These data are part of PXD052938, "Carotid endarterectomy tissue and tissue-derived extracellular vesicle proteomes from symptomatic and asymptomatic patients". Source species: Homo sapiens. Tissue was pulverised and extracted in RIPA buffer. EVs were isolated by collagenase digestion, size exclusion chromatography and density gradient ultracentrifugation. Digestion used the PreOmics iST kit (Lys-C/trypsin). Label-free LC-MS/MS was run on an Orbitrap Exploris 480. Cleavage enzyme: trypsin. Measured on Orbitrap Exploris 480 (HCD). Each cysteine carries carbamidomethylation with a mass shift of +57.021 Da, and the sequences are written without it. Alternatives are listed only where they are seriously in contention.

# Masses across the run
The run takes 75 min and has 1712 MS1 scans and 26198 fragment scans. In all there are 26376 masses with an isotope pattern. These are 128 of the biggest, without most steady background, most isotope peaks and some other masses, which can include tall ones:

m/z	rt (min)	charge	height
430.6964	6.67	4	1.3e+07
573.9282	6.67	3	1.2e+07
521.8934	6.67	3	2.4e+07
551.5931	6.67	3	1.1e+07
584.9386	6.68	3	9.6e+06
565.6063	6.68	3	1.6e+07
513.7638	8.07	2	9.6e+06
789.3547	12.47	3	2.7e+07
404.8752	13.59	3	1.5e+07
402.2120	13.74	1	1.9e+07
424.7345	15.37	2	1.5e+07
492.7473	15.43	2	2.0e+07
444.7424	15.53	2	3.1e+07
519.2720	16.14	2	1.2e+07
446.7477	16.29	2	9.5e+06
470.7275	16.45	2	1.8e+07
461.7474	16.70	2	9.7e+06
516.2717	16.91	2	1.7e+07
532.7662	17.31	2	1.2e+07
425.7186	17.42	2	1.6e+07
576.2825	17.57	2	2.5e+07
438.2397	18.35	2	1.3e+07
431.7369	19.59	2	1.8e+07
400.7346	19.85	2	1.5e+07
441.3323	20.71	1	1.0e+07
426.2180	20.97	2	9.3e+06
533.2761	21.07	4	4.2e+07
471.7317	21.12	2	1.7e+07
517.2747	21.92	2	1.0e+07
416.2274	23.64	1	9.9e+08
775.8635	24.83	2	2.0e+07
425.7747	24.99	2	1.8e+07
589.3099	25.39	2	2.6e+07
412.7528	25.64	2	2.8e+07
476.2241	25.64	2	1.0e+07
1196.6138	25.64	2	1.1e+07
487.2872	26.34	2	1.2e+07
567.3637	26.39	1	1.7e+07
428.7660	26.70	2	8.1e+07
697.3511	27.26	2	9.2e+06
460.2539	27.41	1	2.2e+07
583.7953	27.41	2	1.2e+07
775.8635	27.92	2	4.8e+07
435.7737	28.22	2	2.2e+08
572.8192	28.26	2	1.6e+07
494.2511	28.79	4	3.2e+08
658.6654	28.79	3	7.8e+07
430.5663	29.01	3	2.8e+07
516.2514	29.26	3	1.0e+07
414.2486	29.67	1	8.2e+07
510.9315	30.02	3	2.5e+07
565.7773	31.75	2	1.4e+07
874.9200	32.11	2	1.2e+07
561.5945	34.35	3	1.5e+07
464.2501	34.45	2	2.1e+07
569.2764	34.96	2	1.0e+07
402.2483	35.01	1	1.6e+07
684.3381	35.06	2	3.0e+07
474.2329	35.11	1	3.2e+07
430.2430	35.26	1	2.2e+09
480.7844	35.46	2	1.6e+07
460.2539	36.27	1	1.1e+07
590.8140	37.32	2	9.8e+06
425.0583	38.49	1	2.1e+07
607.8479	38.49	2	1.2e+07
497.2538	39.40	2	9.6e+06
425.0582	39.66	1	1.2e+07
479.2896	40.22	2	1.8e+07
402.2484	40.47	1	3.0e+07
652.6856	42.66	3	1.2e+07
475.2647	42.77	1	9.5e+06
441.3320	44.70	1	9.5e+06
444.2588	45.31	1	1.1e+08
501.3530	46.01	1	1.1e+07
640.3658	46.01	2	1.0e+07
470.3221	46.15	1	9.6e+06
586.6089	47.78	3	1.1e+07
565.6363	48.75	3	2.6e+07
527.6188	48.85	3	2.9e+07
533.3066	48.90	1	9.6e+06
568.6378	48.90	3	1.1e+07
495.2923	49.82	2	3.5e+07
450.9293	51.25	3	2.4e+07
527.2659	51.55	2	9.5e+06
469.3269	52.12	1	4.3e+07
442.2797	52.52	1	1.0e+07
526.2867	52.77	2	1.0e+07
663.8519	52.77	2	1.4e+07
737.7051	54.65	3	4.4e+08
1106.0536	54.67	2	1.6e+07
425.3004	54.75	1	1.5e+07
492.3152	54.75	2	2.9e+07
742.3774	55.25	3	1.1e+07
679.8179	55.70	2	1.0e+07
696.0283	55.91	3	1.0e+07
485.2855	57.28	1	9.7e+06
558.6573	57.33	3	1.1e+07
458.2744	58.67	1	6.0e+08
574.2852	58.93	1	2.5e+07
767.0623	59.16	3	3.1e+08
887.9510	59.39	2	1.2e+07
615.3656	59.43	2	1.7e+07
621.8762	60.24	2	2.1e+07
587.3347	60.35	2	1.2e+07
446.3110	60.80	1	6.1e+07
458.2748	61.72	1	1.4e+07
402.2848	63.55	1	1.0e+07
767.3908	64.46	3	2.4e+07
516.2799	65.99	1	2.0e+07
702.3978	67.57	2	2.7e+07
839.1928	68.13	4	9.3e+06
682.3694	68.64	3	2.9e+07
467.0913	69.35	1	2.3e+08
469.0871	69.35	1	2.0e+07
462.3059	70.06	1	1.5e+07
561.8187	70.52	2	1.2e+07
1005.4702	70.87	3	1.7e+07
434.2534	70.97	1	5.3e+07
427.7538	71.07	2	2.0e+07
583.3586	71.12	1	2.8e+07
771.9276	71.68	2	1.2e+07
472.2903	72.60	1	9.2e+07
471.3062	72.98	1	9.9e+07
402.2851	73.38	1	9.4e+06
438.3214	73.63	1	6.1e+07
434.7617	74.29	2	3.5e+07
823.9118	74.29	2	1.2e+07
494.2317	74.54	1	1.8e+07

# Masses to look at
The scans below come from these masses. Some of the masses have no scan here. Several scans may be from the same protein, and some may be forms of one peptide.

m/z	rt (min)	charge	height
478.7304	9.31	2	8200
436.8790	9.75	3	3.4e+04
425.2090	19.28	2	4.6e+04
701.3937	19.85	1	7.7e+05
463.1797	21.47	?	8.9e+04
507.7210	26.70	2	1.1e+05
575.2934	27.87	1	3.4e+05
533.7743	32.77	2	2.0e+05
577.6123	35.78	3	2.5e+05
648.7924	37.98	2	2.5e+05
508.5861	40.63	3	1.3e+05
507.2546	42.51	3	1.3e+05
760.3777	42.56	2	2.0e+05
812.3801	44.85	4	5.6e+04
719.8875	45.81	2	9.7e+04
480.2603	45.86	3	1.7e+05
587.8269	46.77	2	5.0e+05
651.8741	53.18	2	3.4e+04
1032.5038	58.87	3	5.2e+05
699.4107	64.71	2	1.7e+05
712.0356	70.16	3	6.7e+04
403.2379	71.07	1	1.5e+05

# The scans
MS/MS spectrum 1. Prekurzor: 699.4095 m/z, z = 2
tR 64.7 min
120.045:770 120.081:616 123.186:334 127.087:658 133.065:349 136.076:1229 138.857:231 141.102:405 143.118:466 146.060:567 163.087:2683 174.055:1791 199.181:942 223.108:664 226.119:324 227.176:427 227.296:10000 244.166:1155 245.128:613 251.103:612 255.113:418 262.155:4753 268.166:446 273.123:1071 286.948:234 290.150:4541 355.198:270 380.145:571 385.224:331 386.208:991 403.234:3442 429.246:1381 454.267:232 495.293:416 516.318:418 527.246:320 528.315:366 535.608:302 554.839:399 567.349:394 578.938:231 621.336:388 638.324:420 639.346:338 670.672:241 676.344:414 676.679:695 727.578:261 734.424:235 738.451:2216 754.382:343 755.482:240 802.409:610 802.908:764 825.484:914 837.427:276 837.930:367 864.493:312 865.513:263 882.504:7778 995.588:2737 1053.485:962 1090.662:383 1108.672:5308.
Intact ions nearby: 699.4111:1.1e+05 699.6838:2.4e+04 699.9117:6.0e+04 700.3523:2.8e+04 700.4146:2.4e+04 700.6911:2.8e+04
Peaks accounted for: 244.166 [y2], 429.246 [y4], 528.315 [y5], 738.451 [y7], 825.484 [y8], 882.504 [y9], 995.588 [y10], 1108.672 [y11], 554.839 [y11^2], 290.150 [b2], 403.234 [b3], 516.318 [b4], 355.198 [y3-NH3], 864.493 [y9-H2O], 1090.662 [y11-H2O], 385.224 [b3-H2O], 163.087 [a1], 262.155 [a2], 199.181 [internal LI-CO], 226.119 [internal QP], 227.176 [internal LI], 495.293 [internal PLVGQ]
Candidate sequences:
1. W[Trp->Kynurenin]VLIGSPLVGQPK | very likely
From: Integrin alpha-1 (ITGA1, P56199)

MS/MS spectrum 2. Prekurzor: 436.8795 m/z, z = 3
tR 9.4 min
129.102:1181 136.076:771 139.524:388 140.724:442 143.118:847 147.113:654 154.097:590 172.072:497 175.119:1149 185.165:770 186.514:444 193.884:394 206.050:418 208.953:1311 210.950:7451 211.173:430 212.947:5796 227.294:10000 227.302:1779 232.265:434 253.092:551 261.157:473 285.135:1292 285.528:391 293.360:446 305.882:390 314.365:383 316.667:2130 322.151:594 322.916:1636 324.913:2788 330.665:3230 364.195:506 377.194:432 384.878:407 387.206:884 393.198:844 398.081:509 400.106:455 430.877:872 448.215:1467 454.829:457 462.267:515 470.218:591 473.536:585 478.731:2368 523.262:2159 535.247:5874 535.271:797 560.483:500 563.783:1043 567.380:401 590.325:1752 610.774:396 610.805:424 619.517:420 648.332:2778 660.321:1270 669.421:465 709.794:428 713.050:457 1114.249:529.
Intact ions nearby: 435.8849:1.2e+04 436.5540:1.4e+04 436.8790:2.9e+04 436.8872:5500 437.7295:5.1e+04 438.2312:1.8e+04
Peaks accounted for: 175.119 [y1], 448.215 [y4], 535.247 [y5], 648.332 [y6], 393.198 [y7^2], 478.731 [y9^2], 535.271 [y10^2], 563.783 [y11^2], 470.218 [y9-NH3^2], 322.151 [b7-H2O^2], 430.877 [precursor-H2O^3]
Candidate sequences:
1. [Gln->pyro-Glu]-QAGLGNHLSGSER | near certain
From: Transforming growth factor-beta-induced protein ig-h3 (TGFBI, Q15582)

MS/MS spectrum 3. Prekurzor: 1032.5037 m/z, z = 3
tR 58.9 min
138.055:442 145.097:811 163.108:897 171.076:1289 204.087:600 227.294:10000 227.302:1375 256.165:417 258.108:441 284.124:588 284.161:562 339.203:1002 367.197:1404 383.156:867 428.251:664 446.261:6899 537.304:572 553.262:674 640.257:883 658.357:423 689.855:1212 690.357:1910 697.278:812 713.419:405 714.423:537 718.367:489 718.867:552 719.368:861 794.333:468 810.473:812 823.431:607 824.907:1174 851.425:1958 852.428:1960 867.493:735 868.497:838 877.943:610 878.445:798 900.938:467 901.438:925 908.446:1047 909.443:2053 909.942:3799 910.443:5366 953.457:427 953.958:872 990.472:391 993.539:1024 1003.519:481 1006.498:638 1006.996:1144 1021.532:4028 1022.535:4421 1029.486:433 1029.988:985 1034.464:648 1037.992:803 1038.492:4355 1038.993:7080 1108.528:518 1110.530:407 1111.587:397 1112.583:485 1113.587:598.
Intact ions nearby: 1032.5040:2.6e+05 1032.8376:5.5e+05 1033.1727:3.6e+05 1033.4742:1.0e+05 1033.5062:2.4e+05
Peaks accounted for: 713.419 [y7], 810.473 [y8], 867.493 [y9], 1111.587 [y11], 689.855 [y14^2], 718.367 [y15^2], 909.443 [y19^2], 1037.992 [y22^2], 284.161 [b3], 537.304 [b6], 851.425 [b9], 908.446 [b10], 1021.532 [b11], 1029.486 [y22-NH3^2], 1003.519 [b11-H2O], 256.165 [a3], 823.431 [a9], 993.539 [a11], 690.357 [y14^2+i], 718.867 [y15^2+i], 719.368 [y15^2+2i], 852.428 [b9+i], 909.942 [y19^2+i], 910.443 [y19^2+2i], 1022.535 [b11+i], 1029.988 [y22-NH3^2+i], 1112.583 [y11+i], 1113.587 [y11+2i]
Candidate sequences:
1. GIP[Oxidation]GPVGEQGLP[Oxidation]GSP[Oxidation]GPDGPP[Oxidation]GPM[Oxidation]GPP[Oxidation]GLP[Oxidation]GLK | long shot
From: Collagen alpha-1(V) chain (COL5A1, P20908), if the peptide is right

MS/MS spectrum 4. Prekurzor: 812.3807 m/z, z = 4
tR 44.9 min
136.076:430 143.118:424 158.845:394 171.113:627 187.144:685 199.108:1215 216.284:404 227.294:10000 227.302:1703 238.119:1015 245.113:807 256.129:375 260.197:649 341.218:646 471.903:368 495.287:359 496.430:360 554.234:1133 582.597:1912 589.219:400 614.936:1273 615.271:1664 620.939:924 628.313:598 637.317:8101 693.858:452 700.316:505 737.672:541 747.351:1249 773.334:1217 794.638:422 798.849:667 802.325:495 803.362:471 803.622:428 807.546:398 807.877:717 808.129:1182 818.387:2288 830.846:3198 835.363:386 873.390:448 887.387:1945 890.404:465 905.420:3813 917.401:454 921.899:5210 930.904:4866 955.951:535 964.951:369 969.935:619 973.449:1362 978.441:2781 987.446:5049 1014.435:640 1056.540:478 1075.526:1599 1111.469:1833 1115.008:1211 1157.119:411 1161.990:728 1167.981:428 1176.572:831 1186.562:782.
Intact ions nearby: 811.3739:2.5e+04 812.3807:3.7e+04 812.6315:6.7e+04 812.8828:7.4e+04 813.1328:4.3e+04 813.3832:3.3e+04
Peaks accounted for: 260.197 [y2], 747.351 [y6], 818.387 [y7], 905.420 [y8], 1075.526 [y10], 1176.572 [y11], 637.317 [y12^2], 693.858 [y13^2], 615.271 [b5], 554.234 [b11^2], 773.334 [b15^2], 830.846 [b16^2], 887.387 [b17^2], 930.904 [b18^2], 620.939 [b18^3], 987.446 [b19^2], 1115.008 [b22^2], 628.313 [y12-H2O^2], 921.899 [b18-H2O^2], 978.441 [b19-H2O^2], 807.877 [precursor-H2O^4], 808.129 [precursor-NH3^4], 143.118 [internal AV-CO], 171.113 [internal AV], 199.108 [internal PT], 238.119 [internal PTG-H2O], 256.129 [internal PTG]
Candidate sequences:
1. P[Oxidation]SREESSSGSSHAVMDISLPTGISANEEDLK | likely
2. PSREESSSGSSHAVM[Oxidation]DISLPTGISANEEDLK | long shot
From: Complement C5 (C5, P01031)

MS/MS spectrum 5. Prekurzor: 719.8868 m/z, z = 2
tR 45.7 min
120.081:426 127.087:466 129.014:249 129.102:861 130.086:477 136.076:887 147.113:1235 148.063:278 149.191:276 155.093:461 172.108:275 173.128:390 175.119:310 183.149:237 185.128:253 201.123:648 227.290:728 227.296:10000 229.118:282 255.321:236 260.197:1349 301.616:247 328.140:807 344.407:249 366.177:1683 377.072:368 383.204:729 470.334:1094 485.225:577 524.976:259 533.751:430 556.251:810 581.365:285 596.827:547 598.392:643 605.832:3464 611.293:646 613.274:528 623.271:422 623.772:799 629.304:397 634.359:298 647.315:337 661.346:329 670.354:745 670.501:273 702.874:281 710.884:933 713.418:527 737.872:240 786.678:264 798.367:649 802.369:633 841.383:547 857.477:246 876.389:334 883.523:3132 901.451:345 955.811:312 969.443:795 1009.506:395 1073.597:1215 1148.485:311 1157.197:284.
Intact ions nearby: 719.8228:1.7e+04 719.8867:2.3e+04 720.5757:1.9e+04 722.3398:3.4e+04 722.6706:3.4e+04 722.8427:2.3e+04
Peaks accounted for: 147.113 [y1], 260.197 [y2], 470.334 [y4], 598.392 [y5], 713.418 [y6], 883.523 [y8], 1073.597 [y9], 605.832 [y10^2], 670.354 [y11^2], 229.118 [b2], 366.177 [b3], 556.251 [b4], 613.274 [b5], 841.383 [b7], 969.443 [b8], 485.225 [b8^2], 533.751 [b9^2], 129.102 [y1-H2O], 130.086 [y1-NH3], 581.365 [y5-NH3], 596.827 [y10-H2O^2], 661.346 [y11-H2O^2], 201.123 [a2], 710.884 [precursor-H2O^2], 328.140 [internal HW[Trp->Kynurenin]]
Candidate sequences:
1. VEHW[Trp->Kynurenin]GLDQPLLK | very likely
From: HLA class II histocompatibility antigen, DP alpha 1 chain (HLA-DPA1, P20036)

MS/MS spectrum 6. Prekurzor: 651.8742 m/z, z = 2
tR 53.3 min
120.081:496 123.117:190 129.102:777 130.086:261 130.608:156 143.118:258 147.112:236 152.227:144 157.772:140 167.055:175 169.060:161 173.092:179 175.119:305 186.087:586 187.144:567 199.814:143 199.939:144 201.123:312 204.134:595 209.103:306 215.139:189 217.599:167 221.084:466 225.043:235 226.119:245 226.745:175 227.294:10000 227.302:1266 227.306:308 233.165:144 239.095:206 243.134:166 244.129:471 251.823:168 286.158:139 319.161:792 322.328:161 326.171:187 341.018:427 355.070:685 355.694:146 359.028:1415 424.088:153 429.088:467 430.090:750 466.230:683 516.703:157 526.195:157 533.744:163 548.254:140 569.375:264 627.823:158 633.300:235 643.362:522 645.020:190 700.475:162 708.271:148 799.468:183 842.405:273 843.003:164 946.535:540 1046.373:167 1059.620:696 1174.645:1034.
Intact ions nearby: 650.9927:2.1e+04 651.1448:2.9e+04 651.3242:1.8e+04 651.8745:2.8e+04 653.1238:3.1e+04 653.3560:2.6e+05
Peaks accounted for: 147.112 [y1], 946.535 [y8], 1059.620 [y9], 1174.645 [y10], 244.129 [b2], 129.102 [y1-H2O], 130.086 [y1-NH3], 226.119 [b2-H2O], 643.362 [precursor-NH3^2]
Candidate sequences:
1. KDINYVNPVIK | likely
From: Complement C5 (C5, P01031), if the peptide is right

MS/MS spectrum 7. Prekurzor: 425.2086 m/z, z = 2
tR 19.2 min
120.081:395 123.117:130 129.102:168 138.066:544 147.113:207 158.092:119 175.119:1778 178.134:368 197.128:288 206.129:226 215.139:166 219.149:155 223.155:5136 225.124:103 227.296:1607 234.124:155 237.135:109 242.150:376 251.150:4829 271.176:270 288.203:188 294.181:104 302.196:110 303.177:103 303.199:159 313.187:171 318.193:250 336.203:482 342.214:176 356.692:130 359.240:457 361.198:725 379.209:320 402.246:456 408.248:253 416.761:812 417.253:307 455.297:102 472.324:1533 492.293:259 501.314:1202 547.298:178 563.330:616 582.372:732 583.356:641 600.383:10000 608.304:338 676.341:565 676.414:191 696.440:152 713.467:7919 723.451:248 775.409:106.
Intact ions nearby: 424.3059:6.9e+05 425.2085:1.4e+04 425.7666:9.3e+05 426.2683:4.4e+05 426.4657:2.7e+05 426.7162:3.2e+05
Peaks accounted for: none made
Candidate sequences: unidentified
Some peaks fit a peptide that may have been co-isolated: HVVPNEVVVQR/3 at m/z 425.91, with 175.119 [y1], 237.135 [b2], 303.177 [y2], 336.203 [b3], 402.246 [y3], 501.314 [y4], 547.298 [b5], 600.383 [y5], 676.341 [b6], 775.409 [b7]

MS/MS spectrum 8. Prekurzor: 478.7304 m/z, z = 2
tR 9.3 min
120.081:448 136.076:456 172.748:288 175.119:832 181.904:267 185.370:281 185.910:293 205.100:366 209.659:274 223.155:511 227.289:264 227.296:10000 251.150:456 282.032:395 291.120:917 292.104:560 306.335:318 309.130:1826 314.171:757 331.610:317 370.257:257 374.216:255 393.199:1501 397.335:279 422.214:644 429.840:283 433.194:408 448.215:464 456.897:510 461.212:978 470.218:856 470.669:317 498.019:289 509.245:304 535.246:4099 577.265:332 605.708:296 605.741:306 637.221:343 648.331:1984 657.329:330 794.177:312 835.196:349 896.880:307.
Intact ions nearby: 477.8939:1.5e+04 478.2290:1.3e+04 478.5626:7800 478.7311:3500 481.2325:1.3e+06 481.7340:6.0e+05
Against scan 2, this peptide measures about 352.17 Da lighter. Recurring here: that scan's y1, y4, y5, y6 and y7^2.
Peaks accounted for: 175.119 [y1], 448.215 [y4], 535.246 [y5], 648.331 [y6], 393.199 [y7^2], 309.130 [b3], 422.214 [b4], 509.245 [b5], 291.120 [b3-H2O], 292.104 [b3-NH3], 470.218 [precursor-NH3^2]
Candidate sequences:
1. GNHLSGSER | near certain
From: Transforming growth factor-beta-induced protein ig-h3 (TGFBI, Q15582)

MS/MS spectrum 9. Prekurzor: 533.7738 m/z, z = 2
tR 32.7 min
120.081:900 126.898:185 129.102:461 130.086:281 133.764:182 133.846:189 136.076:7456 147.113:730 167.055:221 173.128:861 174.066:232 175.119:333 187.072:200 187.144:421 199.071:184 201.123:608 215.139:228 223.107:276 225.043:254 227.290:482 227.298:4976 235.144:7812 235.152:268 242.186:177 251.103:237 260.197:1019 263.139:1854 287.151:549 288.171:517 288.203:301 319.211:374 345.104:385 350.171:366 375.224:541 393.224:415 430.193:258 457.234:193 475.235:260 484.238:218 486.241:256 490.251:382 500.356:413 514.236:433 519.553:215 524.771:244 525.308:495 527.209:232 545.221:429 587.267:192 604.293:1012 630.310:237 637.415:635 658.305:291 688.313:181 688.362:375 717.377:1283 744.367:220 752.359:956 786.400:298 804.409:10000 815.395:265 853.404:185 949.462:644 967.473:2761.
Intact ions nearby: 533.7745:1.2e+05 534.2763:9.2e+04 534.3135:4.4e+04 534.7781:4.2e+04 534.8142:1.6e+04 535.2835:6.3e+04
Peaks accounted for: 147.113 [y1], 260.197 [y2], 375.224 [y3], 490.251 [y4], 604.293 [y5], 717.377 [y6], 804.409 [y7], 967.473 [y8], 484.238 [y8^2], 263.139 [b2], 350.171 [b3], 129.102 [y1-H2O], 130.086 [y1-NH3], 242.186 [y2-H2O], 587.267 [y5-NH3], 786.400 [y7-H2O], 949.462 [y8-H2O], 475.235 [y8-H2O^2], 235.144 [a2], 524.771 [precursor-H2O^2], 173.128 [internal SL-CO], 201.123 [internal SL], 223.107 [internal YS-CO], 251.103 [internal YS], 345.104 [internal NDD], 430.193 [internal SLND], 136.076 [Imm-Y]
Candidate sequences:
1. VYSLNDDLK | near certain
From: Complement C5 (C5, P01031)

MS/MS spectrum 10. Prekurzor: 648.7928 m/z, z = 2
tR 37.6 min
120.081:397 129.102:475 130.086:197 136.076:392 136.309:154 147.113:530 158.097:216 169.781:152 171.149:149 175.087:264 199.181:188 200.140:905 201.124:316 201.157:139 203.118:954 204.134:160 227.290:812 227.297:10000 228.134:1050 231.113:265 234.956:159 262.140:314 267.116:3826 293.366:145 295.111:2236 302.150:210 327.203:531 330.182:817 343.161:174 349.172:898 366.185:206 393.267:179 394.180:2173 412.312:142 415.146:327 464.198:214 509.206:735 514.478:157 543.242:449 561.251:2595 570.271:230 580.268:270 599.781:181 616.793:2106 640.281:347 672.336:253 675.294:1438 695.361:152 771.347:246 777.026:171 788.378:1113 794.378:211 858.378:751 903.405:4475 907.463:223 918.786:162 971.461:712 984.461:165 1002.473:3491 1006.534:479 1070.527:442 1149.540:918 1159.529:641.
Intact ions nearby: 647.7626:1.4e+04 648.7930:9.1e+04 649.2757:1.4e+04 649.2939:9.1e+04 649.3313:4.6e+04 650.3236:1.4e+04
Peaks accounted for: 147.113 [y1], 262.140 [y2], 349.172 [y3], 464.198 [y4], 561.251 [y5], 675.294 [y6], 788.378 [y7], 903.405 [y8], 1002.473 [y9], 1149.540 [y10], 295.111 [b2], 394.180 [b3], 509.206 [b4], 129.102 [y1-H2O], 130.086 [y1-NH3], 543.242 [y5-H2O], 771.347 [y7-NH3], 984.461 [y9-H2O], 231.113 [b2-CH4SO], 330.182 [b3-CH4SO], 672.336 [b6-CH4SO], 267.116 [a2], 366.185 [a3], 616.793 [precursor-CH4SO^2], 640.281 [precursor-NH3^2], 200.140 [internal LN-CO], 228.134 [internal LN], 343.161 [internal DLN], 415.146 [internal PDSD], 120.081 [Imm-F]
Candidate sequences:
1. M[Oxidation]FVDLNPDSDK | near certain
From: Guanine nucleotide-binding protein G(q) subunit alpha (GNAQ, P50148) (or a close relative)

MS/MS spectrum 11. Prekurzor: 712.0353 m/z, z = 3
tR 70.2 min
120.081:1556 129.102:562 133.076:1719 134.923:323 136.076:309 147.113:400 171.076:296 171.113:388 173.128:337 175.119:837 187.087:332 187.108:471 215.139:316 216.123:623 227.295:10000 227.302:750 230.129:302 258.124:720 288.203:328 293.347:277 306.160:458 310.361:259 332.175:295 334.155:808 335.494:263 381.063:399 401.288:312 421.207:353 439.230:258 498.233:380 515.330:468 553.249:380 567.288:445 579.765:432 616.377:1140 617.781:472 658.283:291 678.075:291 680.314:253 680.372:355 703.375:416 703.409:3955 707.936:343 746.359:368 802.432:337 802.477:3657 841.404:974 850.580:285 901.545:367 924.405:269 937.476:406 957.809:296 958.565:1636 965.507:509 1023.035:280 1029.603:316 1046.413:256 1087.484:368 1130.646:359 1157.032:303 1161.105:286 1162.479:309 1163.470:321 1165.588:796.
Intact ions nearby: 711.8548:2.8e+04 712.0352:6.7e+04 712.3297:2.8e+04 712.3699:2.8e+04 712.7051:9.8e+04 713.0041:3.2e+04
Peaks accounted for: 175.119 [y1], 288.203 [y2], 401.288 [y3], 515.330 [y4], 616.377 [y5], 703.409 [y6], 802.477 [y7], 901.545 [y8], 958.565 [y9], 1029.603 [y10], 1130.646 [y11], 334.155 [b2], 746.359 [b6], 965.507 [y18-H2O^2], 1087.484 [b9-H2O], 306.160 [a2], 120.081 [Imm-F]
Candidate sequences:
1. WFLNGQEETAGVVSTNLIR | near certain
From: HLA class II histocompatibility antigen, DP beta 1 chain (HLA-DPB1, P04440)

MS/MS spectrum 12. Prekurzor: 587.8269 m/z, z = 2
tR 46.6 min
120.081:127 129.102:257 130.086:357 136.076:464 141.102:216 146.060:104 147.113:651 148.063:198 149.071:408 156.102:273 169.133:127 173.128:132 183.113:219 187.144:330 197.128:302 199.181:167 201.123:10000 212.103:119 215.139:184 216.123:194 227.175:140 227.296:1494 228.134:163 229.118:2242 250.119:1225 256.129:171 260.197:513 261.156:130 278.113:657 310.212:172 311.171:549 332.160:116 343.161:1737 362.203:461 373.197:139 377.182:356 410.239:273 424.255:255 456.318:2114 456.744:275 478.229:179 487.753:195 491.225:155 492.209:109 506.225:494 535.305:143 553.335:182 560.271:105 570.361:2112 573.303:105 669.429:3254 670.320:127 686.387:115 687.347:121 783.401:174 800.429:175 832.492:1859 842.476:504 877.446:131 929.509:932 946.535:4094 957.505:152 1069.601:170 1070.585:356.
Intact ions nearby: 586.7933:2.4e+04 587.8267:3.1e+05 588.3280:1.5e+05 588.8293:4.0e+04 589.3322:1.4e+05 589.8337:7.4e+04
Peaks accounted for: 147.113 [y1], 260.197 [y2], 456.318 [y4], 570.361 [y5], 669.429 [y6], 832.492 [y7], 946.535 [y8], 229.118 [b2], 343.161 [b3], 506.225 [b4], 129.102 [y1-H2O], 130.086 [y1-NH3], 553.335 [y5-NH3], 929.509 [y8-NH3], 201.123 [a2], 478.229 [a4], 169.133 [internal PV-CO], 197.128 [internal PV], 212.103 [internal NP], 228.134 [internal IN], 250.119 [internal NY-CO], 278.113 [internal NY], 310.212 [internal PVI], 311.171 [internal VNP], 377.182 [internal NYV], 410.239 [internal VNPV], 424.255 [internal NPVI], 491.225 [internal NYVN], 136.076 [Imm-Y]
Candidate sequences:
1. DINYVNPVIK | near certain
From: Complement C5 (C5, P01031)

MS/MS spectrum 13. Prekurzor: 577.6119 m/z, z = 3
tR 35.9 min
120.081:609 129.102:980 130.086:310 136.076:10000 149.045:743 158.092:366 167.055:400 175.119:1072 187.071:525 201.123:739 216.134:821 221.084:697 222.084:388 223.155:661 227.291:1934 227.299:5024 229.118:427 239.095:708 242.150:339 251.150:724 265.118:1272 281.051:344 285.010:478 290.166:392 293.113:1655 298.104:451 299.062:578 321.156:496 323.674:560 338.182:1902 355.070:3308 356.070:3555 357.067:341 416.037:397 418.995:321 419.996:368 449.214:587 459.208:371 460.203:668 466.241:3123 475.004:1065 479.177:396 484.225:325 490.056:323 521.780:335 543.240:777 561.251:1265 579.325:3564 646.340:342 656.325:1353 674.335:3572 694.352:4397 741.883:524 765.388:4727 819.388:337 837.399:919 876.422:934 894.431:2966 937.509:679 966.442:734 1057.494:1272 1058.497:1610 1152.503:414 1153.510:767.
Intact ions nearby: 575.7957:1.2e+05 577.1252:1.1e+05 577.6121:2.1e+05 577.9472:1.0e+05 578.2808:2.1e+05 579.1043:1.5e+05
Peaks accounted for: 175.119 [y1], 338.182 [y2], 466.241 [y3], 579.325 [y4], 290.166 [y4^2], 694.352 [y5], 765.388 [y6], 894.431 [y7], 1057.494 [y8], 216.134 [b2], 460.203 [b4], 561.251 [b5], 674.335 [b6], 837.399 [b7], 966.442 [b8], 1152.503 [b10], 158.092 [y1-NH3], 321.156 [y2-NH3], 449.214 [y3-NH3], 876.422 [y7-H2O], 543.240 [b5-H2O], 656.325 [b6-H2O], 819.388 [b7-H2O], 646.340 [a6], 187.071 [internal AD], 201.123 [internal DL-CO], 229.118 [internal DL], 242.150 [internal LQ], 265.118 [internal YE-CO], 293.113 [internal YE], 459.208 [internal EDTI], 479.177 [internal YEAD], 136.076 [Imm-Y], 1058.497 [y8+i]
Candidate sequences:
1. SKEDTIYEADLQYR | near certain
From: Integrin alpha-1 (ITGA1, P56199)

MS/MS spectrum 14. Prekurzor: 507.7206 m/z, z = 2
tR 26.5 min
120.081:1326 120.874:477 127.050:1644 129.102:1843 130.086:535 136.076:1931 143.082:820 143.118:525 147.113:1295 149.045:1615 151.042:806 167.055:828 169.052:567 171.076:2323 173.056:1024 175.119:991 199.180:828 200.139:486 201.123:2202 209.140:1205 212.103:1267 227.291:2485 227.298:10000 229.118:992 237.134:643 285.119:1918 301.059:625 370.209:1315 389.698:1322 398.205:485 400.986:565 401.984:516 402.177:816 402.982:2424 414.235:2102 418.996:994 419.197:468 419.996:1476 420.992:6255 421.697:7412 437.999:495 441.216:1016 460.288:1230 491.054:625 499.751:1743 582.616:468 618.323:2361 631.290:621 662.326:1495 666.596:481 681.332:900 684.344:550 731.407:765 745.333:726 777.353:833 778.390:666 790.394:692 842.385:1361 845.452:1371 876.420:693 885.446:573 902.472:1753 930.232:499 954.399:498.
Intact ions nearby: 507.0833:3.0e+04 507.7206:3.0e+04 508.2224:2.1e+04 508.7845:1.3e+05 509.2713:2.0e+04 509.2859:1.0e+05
Peaks accounted for: 147.113 [y1], 441.216 [y3], 631.290 [y4], 745.333 [y5], 842.385 [y6], 421.697 [y6^2], 173.056 [b2], 129.102 [y1-H2O], 130.086 [y1-NH3], 681.332 [y5-CH4SO], 778.390 [y6-CH4SO], 389.698 [y6-CH4SO^2], 120.081 [Imm-F]
Candidate sequences:
1. GDPNW[Trp->Kynurenin]FM[Oxidation]K | very likely
From: Transgelin (TAGLN, Q01995)

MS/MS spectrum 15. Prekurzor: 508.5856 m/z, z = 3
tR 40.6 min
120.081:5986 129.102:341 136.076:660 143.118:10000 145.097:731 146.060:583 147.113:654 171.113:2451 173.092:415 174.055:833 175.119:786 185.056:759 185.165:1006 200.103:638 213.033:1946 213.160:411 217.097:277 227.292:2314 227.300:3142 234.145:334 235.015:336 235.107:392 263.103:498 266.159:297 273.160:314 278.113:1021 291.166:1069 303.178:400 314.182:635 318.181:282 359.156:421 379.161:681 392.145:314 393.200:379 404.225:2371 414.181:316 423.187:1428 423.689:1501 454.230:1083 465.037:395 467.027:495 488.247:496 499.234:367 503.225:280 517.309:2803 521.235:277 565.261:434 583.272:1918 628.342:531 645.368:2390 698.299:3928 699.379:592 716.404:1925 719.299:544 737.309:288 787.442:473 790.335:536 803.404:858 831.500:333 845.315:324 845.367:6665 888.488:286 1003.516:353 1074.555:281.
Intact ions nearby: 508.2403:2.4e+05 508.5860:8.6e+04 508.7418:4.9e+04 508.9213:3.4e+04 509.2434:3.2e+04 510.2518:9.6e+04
Peaks accounted for: 175.119 [y1], 303.178 [y2], 404.225 [y3], 517.309 [y4], 645.368 [y5], 716.404 [y6], 787.442 [y7], 888.488 [y8], 1003.516 [y9], 1074.555 [y10], 278.113 [b2], 379.161 [b3], 521.235 [b5], 737.309 [b7], 628.342 [y5-NH3], 314.182 [y5-H2O^2], 699.379 [y6-NH3], 503.225 [b5-H2O], 719.299 [b7-H2O], 790.335 [b8-H2O], 359.156 [internal TAAD]
Candidate sequences:
1. SW[Trp->Kynurenin]TAADTAAQITQR | very likely
From: HLA class I histocompatibility antigen, B alpha chain (HLA-B, P01889) (or a close relative)

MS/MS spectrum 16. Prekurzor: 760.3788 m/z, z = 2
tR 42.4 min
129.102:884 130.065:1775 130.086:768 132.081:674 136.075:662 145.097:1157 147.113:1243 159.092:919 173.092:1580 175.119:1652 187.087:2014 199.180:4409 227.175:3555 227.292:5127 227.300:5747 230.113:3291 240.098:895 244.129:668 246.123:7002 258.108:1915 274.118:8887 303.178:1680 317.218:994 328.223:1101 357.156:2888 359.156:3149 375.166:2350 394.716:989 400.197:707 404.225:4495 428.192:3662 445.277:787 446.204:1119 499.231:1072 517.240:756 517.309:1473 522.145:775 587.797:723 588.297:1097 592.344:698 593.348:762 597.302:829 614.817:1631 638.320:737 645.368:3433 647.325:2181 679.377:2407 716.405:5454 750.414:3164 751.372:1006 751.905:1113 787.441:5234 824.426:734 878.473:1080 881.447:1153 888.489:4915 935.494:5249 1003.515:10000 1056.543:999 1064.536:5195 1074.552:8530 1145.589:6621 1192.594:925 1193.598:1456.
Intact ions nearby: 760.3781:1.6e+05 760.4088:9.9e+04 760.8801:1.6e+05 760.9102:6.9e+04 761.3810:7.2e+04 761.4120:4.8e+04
Against scan 15, this peptide measures about 3.99 Da lighter. Recurring here: scan 15's y3, y4, y5, y6, y7, y8, y9 and y10. Shifted by that mass: that scan's b2 to 274.118, b3 to 375.166, b5 to 517.240.
Peaks accounted for: 175.119 [y1], 303.178 [y2], 404.225 [y3], 517.309 [y4], 645.368 [y5], 716.405 [y6], 787.441 [y7], 888.489 [y8], 1003.515 [y9], 1074.552 [y10], 1145.589 [y11], 274.118 [b2], 375.166 [b3], 446.204 [b4], 517.240 [b5], 1056.543 [y10-H2O], 614.817 [y12-H2O^2], 357.156 [b3-H2O], 428.192 [b4-H2O], 499.231 [b5-H2O], 246.123 [a2], 751.372 [precursor-H2O^2], 145.097 [internal TA-CO], 173.092 [internal TA], 230.113 [internal TQ], 244.129 [internal TAA], 258.108 [internal AAD], 359.156 [internal TAAD], 159.092 [Imm-W]
Candidate sequences:
1. SWTAADTAAQITQR | near certain
From: HLA class I histocompatibility antigen, B alpha chain (HLA-B, P01889) (or a close relative)

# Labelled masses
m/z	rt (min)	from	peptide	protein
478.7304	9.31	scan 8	GNHLSGSER	TGFBI
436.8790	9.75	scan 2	[Gln->pyro-Glu]-QAGLGNHLSGSER	TGFBI
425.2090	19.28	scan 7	unassigned	-
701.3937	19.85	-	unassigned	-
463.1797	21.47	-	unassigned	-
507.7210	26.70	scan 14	GDPNW[Trp->Kynurenin]FM[Oxidation]K	TAGLN
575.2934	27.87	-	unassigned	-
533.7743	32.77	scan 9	VYSLNDDLK	C5
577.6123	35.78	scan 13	SKEDTIYEADLQYR	ITGA1
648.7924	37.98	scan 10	M[Oxidation]FVDLNPDSDK	GNAQ (or a close relative)
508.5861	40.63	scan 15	SW[Trp->Kynurenin]TAADTAAQITQR	HLA-B (or a close relative)
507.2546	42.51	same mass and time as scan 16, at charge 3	SWTAADTAAQITQR	HLA-B (or a close relative)
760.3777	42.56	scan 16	SWTAADTAAQITQR	HLA-B (or a close relative)
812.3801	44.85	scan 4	P[Oxidation]SREESSSGSSHAVMDISLPTGISANEEDLK (site uncertain)	C5
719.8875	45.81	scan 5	VEHW[Trp->Kynurenin]GLDQPLLK	HLA-DPA1
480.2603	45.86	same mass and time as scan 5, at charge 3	VEHW[Trp->Kynurenin]GLDQPLLK	HLA-DPA1
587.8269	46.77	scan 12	DINYVNPVIK	C5
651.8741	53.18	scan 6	KDINYVNPVIK (uncertain)	C5, if the peptide is right
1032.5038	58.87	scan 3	GIP[Oxidation]GPVGEQGLP[Oxidation]GSP[Oxidation]GPDGPP[Oxidation]GPM[Oxidation]GPP[Oxidation]GLP[Oxidation]GLK (only a guess)	COL5A1, if the peptide is right
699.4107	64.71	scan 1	W[Trp->Kynurenin]VLIGSPLVGQPK	ITGA1
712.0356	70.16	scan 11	WFLNGQEETAGVVSTNLIR	HLA-DPB1
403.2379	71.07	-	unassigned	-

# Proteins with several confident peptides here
- Scans 1 and 13: 2 peptides of Integrin alpha-1 (ITGA1, P56199). These scans cover residues 61-73 and 710-723 of its 1179 residues.
- Scans 2 and 8: 2 peptides of Transforming growth factor-beta-induced protein ig-h3 (TGFBI, Q15582). These scans cover residues 397-409 of its 683 residues.
- Scans 4, 9 and 12: 3 peptides of Complement C5 (C5, P01031). These scans cover residues 145-153, 1263-1272 and 1410-1440 of its 1676 residues. Scan 6 may belong here too.